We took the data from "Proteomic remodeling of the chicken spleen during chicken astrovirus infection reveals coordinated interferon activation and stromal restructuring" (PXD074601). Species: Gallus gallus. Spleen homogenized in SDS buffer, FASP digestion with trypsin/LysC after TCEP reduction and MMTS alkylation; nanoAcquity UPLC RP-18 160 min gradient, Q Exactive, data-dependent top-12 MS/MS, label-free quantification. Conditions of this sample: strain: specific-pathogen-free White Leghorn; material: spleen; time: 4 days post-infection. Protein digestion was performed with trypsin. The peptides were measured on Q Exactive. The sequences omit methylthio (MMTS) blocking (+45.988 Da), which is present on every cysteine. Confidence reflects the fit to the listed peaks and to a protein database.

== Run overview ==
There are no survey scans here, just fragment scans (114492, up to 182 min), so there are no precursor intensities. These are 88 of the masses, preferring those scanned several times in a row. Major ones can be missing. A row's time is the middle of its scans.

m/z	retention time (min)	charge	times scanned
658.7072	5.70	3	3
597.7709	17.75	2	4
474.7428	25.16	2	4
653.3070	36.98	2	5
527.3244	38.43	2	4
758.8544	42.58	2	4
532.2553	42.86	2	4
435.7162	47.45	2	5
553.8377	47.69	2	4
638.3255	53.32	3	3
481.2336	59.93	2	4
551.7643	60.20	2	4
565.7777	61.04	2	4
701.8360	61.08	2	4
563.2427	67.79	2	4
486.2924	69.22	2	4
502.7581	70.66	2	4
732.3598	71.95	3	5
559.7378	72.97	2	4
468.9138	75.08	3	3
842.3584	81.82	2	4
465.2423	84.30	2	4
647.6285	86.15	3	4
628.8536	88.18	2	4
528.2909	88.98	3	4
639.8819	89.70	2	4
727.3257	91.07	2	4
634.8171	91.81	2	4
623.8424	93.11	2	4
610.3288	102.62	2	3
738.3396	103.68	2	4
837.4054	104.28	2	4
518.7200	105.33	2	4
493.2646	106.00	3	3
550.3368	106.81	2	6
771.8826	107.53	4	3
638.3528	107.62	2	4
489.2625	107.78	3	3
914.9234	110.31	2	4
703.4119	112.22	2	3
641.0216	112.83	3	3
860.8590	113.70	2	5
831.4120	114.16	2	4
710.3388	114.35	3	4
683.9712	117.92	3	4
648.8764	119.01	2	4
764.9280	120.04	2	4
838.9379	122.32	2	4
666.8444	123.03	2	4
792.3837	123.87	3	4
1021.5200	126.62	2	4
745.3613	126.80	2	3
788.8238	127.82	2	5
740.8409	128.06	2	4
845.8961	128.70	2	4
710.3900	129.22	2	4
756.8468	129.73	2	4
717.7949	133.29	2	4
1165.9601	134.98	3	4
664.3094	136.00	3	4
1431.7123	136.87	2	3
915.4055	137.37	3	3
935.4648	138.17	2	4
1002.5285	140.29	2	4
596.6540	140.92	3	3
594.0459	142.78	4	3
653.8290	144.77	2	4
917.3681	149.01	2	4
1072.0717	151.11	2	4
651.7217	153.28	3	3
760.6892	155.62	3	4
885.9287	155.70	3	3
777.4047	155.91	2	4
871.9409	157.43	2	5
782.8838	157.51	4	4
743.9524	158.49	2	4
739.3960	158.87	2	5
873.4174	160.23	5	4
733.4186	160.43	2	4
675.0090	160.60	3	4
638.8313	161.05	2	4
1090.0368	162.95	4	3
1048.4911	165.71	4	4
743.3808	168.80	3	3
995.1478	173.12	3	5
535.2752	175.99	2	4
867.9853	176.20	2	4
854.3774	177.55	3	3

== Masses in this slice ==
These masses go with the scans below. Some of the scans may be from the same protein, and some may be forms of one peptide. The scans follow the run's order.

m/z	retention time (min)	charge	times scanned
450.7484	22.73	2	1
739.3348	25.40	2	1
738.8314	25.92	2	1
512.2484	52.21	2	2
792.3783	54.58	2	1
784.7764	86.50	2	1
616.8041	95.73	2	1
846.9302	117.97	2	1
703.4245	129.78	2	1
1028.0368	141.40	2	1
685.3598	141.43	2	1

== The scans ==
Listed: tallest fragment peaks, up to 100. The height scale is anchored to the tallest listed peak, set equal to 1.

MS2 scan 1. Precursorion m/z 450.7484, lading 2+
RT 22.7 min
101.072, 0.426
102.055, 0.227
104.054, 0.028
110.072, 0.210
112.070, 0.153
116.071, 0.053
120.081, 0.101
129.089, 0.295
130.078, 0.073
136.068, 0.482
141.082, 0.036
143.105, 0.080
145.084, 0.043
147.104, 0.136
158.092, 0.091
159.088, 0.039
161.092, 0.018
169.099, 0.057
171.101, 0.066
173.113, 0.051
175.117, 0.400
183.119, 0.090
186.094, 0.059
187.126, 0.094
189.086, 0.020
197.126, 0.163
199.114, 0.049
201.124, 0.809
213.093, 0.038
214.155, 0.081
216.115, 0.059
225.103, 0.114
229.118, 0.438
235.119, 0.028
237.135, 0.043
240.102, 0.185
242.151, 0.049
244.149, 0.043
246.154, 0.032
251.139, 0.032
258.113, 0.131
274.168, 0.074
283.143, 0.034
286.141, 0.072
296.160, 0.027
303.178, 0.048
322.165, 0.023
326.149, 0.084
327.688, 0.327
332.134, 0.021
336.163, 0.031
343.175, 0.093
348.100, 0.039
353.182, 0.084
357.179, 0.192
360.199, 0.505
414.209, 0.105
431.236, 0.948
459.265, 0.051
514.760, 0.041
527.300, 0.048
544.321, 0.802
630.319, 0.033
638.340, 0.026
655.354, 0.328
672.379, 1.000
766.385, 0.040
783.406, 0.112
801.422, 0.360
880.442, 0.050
Peak identities: {"101.072": "imm. Q", "102.055": "imm. E", "158.092": "y(1)-NH3", "175.117": "y(1)", "201.124": "a(2)", "214.155": "int QL-CO", "229.118": "b(2)", "242.151": "int QL", "303.178": "y(2)", "343.175": "y(3)-NH3", "357.179": "b(3)", "360.199": "y(3)", "414.209": "y(4)-NH3", "431.236": "y(4)", "527.300": "y(5)-NH3", "544.321": "y(5)", "655.354": "y(6)-NH3", "672.379": "y(6)", "783.406": "y(7)-H2O", "801.422": "y(7)"}
Best candidate: VEQLAGQR
Certainty: high, 99%
Lower-ranked matches: -

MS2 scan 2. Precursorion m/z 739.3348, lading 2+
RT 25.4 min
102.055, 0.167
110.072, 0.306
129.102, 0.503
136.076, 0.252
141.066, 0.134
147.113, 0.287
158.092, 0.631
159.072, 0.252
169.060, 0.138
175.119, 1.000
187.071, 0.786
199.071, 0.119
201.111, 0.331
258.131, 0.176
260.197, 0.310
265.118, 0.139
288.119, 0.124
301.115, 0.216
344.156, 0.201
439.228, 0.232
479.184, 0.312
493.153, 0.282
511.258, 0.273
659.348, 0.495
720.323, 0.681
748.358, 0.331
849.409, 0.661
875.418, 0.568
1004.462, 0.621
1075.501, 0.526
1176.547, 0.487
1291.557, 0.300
Peak identities: {"102.055": "imm. E", "158.092": "a(2)", "169.060": "b(2)-NH3", "175.119": "y(1)", "187.071": "int AD", "288.119": "int ADT", "301.115": "b(3)", "659.348": "y(6)", "875.418": "y(8)", "1004.462": "y(9)", "1075.501": "y(10)", "1176.547": "y(11)", "1291.557": "y(12)"}
Best candidate: NADTAETDNPTTAR isolated at M+1
Certainty: high, 99%
Lower-ranked matches: -

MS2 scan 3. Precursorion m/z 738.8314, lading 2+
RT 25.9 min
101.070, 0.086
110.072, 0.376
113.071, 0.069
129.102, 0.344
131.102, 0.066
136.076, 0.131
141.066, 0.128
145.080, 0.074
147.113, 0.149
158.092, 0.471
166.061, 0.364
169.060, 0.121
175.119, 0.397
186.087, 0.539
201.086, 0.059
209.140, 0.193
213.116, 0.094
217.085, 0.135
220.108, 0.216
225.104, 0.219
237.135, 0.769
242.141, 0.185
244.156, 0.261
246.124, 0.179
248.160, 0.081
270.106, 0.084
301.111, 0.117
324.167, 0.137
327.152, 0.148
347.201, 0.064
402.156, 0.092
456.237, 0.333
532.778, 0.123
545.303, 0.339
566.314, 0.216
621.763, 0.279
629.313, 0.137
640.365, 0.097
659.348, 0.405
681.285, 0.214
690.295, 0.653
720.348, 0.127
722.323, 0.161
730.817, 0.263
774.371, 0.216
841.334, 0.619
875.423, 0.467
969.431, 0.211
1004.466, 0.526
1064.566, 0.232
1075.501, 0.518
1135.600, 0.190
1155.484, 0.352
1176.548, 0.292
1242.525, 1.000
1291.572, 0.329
Peak identities: {"158.092": "a(2)", "169.060": "b(2)-NH3", "175.119": "y(1)", "186.087": "b(2)", "301.111": "b(3)", "347.201": "y(3)", "402.156": "b(4)", "545.303": "y(5)", "659.348": "y(6)", "774.371": "y(7)", "875.423": "y(8)", "1004.466": "y(9)", "1075.501": "y(10)", "1176.548": "y(11)", "1291.572": "y(12)"}
Best candidate: NADTAETDNPTTAR
Certainty: high, 99%
Lower-ranked matches: -

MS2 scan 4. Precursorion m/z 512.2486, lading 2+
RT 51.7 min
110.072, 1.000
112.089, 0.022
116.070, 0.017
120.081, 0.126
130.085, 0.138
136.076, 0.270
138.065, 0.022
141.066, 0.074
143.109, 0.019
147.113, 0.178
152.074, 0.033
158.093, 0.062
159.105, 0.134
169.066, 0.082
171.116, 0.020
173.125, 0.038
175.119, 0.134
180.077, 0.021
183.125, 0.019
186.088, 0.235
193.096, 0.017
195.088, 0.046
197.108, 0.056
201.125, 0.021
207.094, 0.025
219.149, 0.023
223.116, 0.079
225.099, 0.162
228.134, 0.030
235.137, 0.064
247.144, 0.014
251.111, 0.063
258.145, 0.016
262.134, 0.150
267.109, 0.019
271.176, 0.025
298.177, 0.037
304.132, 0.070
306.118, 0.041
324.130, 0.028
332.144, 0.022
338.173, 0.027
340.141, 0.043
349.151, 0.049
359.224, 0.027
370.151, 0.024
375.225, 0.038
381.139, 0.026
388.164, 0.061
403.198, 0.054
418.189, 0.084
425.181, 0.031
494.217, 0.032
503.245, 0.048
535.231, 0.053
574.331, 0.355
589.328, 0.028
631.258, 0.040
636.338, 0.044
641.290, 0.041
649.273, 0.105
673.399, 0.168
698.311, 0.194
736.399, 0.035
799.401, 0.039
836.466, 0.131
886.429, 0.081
Peak identities: {"110.072": "imm. H", "120.081": "imm. F", "130.085": "y(1)-NH3", "136.076": "imm. Y", "147.113": "y(1)", "225.099": "b(2)", "228.134": "int NL", "370.151": "b(3)-H2O", "375.225": "y(3)", "388.164": "b(3)", "425.181": "int YFN", "503.245": "precursor-H2O²⁺", "535.231": "b(4)", "631.258": "b(5)-H2O", "636.338": "y(5)", "649.273": "b(5)", "799.401": "y(6)", "886.429": "y(7)"}
Best candidate: HSYFNLDK
Certainty: high, 99%
Lower-ranked matches: -
Further peaks fit a co-eluting peptide: GEHGFIGCR, 2+, precursor 511.22. Ions: y(1) 175.119, b(3) 324.130, y(3) 381.139, y(5) 641.290, y(6) 698.311

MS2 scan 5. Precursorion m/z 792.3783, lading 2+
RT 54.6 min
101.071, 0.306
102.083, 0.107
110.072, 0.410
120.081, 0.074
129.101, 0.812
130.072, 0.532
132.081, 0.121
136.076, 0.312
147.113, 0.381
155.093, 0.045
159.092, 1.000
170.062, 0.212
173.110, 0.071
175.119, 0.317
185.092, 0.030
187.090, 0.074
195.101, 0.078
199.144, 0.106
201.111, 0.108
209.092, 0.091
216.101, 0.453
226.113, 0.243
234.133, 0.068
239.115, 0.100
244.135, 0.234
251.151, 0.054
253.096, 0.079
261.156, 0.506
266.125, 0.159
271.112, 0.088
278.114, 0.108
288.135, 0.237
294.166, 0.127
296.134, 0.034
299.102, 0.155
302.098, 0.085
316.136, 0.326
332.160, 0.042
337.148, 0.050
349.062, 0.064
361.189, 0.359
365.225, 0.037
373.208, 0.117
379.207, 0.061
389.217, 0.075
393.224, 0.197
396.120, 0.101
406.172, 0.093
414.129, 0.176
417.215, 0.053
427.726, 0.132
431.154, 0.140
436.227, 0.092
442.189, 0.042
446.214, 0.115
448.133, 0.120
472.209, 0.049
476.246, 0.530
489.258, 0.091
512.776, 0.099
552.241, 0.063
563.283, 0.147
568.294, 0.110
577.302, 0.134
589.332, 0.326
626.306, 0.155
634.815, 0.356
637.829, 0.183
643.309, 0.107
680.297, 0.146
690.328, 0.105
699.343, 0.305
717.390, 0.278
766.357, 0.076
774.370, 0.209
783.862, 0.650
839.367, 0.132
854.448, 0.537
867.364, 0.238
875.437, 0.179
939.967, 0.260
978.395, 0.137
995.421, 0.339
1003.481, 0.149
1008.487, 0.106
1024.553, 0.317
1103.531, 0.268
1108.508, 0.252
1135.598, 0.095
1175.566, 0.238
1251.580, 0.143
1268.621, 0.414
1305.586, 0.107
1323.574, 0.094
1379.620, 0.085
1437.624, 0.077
Peak identities: {"101.071": "imm. Q", "110.072": "imm. H", "129.101": "y(1)-H2O", "147.113": "y(1)", "159.092": "imm. W", "251.151": "int LH", "261.156": "y(2)", "266.125": "int HQ", "288.135": "a(2)", "302.098": "int DEG", "379.207": "int LHQ", "389.217": "y(3)", "427.726": "y(7)²⁺", "431.154": "b(3)", "436.227": "int GLHQ", "476.246": "y(4)", "512.776": "y(9)²⁺", "568.294": "y(10)-H2O²⁺", "577.302": "y(10)²⁺", "589.332": "y(5)", "626.306": "y(11)-NH3²⁺", "634.815": "y(11)²⁺", "690.328": "y(12)-H2O²⁺", "699.343": "y(12)²⁺", "717.390": "y(6)", "783.862": "precursor-NH3²⁺", "839.367": "a(7)", "854.448": "y(7)", "867.364": "b(7)", "978.395": "b(8)-NH3", "995.421": "b(8)", "1024.553": "y(9)", "1108.508": "b(9)", "1135.598": "y(10)-H2O", "1268.621": "y(11)", "1305.586": "b(11)-H2O", "1437.624": "b(12)"}
Best candidate: WEDEGLHQISQNK
Certainty: high, 99%
Lower-ranked matches: -

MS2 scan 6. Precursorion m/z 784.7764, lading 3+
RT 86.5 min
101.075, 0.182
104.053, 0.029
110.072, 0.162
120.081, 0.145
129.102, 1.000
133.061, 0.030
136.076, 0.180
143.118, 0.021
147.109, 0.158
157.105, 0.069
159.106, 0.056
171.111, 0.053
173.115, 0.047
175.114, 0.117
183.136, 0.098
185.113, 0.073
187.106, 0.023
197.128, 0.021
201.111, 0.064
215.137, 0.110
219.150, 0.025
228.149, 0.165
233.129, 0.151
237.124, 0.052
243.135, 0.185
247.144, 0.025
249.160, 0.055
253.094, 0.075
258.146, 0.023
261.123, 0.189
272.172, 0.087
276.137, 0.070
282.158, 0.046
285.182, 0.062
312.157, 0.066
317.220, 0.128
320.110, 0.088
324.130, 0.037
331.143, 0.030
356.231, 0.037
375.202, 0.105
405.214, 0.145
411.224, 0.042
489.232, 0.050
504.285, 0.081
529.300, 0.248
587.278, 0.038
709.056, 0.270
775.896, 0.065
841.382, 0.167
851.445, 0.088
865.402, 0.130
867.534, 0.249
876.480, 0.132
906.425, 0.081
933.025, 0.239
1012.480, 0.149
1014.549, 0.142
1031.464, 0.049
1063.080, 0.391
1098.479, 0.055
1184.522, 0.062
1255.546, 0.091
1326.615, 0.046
Peak identities: {"129.102": "y(1)-H2O", "136.076": "imm. Y", "317.220": "y(3)", "489.232": "int PYID", "529.300": "y(5)", "709.056": "y(19)³⁺", "867.534": "y(8)", "876.480": "y(16)²⁺", "933.025": "y(17)²⁺", "1014.549": "y(18)²⁺", "1063.080": "y(19)²⁺"}
Best candidate: KVPYIDEEGNLVKPLKPN[Deamidated]GIK
Certainty: fairly high, 85%
Lower-ranked matches: -

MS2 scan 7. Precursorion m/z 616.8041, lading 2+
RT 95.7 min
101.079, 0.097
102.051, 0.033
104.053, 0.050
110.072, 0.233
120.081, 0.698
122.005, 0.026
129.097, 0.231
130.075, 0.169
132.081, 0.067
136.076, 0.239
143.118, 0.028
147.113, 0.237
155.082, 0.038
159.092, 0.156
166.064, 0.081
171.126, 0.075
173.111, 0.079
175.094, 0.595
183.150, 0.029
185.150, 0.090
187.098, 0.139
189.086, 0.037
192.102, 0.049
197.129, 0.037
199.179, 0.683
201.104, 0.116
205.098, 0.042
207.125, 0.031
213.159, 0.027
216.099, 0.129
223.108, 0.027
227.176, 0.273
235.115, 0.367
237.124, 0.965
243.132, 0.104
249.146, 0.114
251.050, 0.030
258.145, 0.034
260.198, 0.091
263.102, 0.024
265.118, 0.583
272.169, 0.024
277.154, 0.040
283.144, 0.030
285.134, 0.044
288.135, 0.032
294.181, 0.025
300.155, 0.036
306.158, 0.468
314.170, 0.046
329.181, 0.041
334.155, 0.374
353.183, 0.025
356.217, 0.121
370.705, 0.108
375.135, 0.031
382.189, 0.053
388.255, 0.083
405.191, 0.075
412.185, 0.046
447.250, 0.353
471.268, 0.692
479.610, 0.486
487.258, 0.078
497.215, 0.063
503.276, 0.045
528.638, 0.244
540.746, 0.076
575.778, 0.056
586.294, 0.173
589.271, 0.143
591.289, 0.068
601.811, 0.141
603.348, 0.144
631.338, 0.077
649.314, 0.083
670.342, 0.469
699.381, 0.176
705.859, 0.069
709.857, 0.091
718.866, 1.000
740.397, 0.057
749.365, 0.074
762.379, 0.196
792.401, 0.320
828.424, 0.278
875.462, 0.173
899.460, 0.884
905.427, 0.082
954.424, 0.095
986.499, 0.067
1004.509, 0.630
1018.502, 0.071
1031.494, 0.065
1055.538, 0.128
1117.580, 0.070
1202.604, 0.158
Peak identities: {"120.081": "imm. F", "159.092": "imm. W", "285.134": "y(5)-NH3²⁺", "306.158": "a(2)", "314.170": "int AEL", "334.155": "b(2)", "405.191": "b(3)", "412.185": "int DPAQ", "471.268": "y(4)", "586.294": "y(5)", "699.381": "y(6)", "828.424": "y(7)", "899.460": "y(8)"}
Best candidate: FWAELDPAQR
Certainty: high, 98%
Lower-ranked matches: -

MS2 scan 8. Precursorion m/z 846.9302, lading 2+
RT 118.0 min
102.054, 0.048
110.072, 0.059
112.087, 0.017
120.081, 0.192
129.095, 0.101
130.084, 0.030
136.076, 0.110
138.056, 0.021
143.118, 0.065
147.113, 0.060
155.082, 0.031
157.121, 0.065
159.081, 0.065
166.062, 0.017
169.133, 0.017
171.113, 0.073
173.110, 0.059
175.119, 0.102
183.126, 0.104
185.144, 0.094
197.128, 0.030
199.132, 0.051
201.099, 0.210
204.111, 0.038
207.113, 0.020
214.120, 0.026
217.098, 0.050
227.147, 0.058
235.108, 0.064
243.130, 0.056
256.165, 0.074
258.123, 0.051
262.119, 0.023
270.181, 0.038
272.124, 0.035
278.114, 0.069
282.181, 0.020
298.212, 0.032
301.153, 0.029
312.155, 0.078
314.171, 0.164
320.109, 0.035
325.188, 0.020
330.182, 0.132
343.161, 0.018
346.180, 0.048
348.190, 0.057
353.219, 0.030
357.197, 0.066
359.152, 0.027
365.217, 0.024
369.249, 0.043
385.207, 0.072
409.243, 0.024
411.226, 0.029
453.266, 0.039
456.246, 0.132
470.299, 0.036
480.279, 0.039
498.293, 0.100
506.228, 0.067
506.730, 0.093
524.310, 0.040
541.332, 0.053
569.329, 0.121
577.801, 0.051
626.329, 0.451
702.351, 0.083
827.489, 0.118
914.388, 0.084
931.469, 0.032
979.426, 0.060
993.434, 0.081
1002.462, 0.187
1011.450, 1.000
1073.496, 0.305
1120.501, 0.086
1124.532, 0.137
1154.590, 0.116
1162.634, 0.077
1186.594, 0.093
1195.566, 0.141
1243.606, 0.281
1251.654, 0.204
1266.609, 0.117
Peak identities: {"102.054": "imm. E", "110.072": "imm. H", "112.087": "imm. R-NH3", "175.119": "y(1)", "256.165": "int LAA", "282.181": "int ALP", "298.212": "int LLA", "314.171": "b(3)", "325.188": "int PGLG", "353.219": "int AALP", "365.217": "int LPPG", "369.249": "int LLAA", "409.243": "b(4)-H2O", "470.299": "a(5)", "480.279": "b(5)-H2O", "498.293": "b(5)", "506.228": "y(9)²⁺", "541.332": "a(6)", "569.329": "b(6)", "914.388": "y(8)", "993.434": "y(9)-H2O", "1011.450": "y(9)", "1124.532": "y(10)", "1195.566": "y(11)", "1266.609": "y(12)"}
Best candidate: AELLAALPPGLGEHCR
Certainty: fairly high, 90%
Lower-ranked matches: -

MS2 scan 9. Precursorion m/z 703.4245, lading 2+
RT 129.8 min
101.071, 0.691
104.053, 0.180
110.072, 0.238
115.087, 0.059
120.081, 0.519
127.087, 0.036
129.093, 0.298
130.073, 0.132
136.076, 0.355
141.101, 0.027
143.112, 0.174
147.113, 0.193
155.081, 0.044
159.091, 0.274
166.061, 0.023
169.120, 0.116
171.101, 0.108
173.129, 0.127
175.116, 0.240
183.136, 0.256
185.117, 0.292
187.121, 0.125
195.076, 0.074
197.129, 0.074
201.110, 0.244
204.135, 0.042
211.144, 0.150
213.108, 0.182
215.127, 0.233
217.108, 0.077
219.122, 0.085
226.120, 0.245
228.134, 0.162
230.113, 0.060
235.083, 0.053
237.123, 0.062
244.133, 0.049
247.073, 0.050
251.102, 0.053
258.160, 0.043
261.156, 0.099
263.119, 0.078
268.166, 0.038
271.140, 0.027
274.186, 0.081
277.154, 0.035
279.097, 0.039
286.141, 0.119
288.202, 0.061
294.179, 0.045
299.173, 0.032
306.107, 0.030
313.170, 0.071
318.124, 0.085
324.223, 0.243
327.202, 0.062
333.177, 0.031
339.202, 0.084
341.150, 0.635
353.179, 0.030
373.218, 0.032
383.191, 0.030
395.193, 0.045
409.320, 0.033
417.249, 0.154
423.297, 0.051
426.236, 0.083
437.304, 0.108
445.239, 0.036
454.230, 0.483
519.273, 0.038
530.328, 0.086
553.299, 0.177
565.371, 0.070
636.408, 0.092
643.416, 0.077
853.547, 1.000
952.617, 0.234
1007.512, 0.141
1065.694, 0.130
Peak identities: {"101.071": "imm. Q", "147.113": "y(1)", "195.076": "b(2)-H2O", "271.140": "int QAA", "339.202": "int PQL", "341.150": "b(3)", "417.249": "y(4)", "423.297": "int LVPI", "426.236": "a(4)", "454.230": "b(4)", "530.328": "y(5)", "553.299": "b(5)", "565.371": "int PILIQ", "636.408": "int PILIQA", "643.416": "y(6)", "853.547": "y(8)", "952.617": "y(9)", "1065.694": "y(10)"}
Best candidate: DPQLVPILIQAAK
Certainty: high, 99%
Lower-ranked matches: -

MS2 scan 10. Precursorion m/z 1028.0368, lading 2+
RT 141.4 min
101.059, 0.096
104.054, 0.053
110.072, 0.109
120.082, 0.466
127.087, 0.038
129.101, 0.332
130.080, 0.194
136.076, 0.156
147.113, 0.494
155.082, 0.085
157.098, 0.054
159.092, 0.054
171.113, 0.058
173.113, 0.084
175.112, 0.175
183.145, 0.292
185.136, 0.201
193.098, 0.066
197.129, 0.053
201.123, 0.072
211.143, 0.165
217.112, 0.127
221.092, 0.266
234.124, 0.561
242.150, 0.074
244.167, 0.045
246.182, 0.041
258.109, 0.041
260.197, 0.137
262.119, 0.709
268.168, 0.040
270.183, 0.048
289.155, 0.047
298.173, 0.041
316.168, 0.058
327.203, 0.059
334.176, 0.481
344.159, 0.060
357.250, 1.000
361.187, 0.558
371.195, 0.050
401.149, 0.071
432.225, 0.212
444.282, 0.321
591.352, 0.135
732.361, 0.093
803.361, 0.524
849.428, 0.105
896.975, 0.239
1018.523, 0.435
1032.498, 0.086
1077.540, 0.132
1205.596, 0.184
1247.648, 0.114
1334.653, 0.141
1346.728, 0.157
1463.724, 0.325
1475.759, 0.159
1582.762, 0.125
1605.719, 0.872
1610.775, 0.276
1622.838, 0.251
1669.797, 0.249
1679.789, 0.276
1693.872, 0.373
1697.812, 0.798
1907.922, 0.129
Peak identities: {"120.082": "imm. F", "129.101": "y(1)-H2O", "147.113": "y(1)", "171.113": "int VA", "211.143": "int PL", "234.124": "a(2)", "260.197": "y(2)", "262.119": "b(2)", "298.173": "int SPL", "344.159": "b(3)-NH3", "357.250": "y(3)", "361.187": "b(3)", "432.225": "b(4)", "444.282": "y(4)", "591.352": "y(5)", "732.361": "b(12)²⁺", "849.428": "y(7)", "896.975": "y(15)²⁺", "1018.523": "precursor-H2O²⁺", "1247.648": "y(10)", "1334.653": "b(11)", "1346.728": "y(11)", "1463.724": "b(12)", "1475.759": "y(12)", "1610.775": "b(13)", "1622.838": "y(13)", "1679.789": "b(14)-H2O", "1693.872": "y(14)", "1697.812": "b(14)", "1907.922": "b(16)"}
Best candidate: NFVAFEVLREEEFSPLK isolated at M+1
Certainty: high, 99%
Lower-ranked matches: -

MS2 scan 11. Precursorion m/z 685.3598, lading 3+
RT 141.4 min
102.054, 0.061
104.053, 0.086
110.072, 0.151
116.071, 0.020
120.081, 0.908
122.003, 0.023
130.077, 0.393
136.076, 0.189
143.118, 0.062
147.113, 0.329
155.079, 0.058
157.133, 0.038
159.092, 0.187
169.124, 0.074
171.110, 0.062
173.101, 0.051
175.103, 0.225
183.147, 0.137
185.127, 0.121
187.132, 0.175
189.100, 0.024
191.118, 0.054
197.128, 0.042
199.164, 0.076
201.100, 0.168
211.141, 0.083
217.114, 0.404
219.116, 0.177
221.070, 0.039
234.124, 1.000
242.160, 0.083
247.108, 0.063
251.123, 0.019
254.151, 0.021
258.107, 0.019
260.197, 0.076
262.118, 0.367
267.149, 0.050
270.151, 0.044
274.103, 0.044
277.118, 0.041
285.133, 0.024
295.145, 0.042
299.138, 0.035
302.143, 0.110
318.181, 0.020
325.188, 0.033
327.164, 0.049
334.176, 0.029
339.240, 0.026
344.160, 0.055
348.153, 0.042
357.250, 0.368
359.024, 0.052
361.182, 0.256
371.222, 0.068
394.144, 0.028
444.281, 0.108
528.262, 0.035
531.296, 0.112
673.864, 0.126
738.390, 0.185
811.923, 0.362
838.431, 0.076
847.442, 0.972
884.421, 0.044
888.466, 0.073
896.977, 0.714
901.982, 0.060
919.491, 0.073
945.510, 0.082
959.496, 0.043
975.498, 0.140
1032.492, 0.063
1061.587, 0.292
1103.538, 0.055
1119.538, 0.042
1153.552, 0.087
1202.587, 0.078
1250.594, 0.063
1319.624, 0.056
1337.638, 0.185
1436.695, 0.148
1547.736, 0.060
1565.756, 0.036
Peak identities: {"102.054": "imm. E", "120.081": "imm. F", "147.113": "y(1)", "234.124": "a(2)", "260.197": "y(2)", "262.118": "b(2)", "277.118": "int FE", "318.181": "int FVA", "339.240": "y(3)-H2O", "344.160": "b(3)-NH3", "348.153": "int AFE", "357.250": "y(3)", "444.281": "y(4)", "673.864": "y(11)²⁺", "738.390": "y(12)²⁺", "811.923": "y(13)²⁺", "838.431": "y(14)-H2O²⁺", "847.442": "y(14)²⁺", "888.466": "y(15)-NH3²⁺", "896.977": "y(15)²⁺"}
Best candidate: NFVAFEVLREEEFSPLK
Certainty: high, 99%
Lower-ranked matches: -

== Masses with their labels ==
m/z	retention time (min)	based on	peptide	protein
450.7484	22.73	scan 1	VEQLAGQR	UAP1L1
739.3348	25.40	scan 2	NADTAETDNPTTAR isolated at M+1	UAP1L1
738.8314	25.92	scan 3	NADTAETDNPTTAR	UAP1L1
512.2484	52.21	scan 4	HSYFNLDK	UAP1L1
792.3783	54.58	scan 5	WEDEGLHQISQNK	UAP1L1
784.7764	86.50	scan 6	KVPYIDEEGNLVKPLKPN[Deamidated]GIK	UAP1L1
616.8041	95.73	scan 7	FWAELDPAQR	UAP1L1
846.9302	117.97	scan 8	AELLAALPPGLGEHCR	UAP1L1
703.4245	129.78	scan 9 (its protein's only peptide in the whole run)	DPQLVPILIQAAK	NSDHL (rests on one peptide)
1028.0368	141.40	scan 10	NFVAFEVLREEEFSPLK isolated at M+1	UAP1L1
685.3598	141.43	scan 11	NFVAFEVLREEEFSPLK	UAP1L1

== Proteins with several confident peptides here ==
- Scans 1, 2, 3, 4, 5, 6, 7, 8, 10 and 11: 8 peptides of UDP-N-acetylglucosamine pyrophosphorylase 1 like 1 (UAP1L1, A0A8V1AFW1). These scans cover residues 22-47, 88-100, 144-151, 179-186, 356-376 and 390-420 of its 501 residues.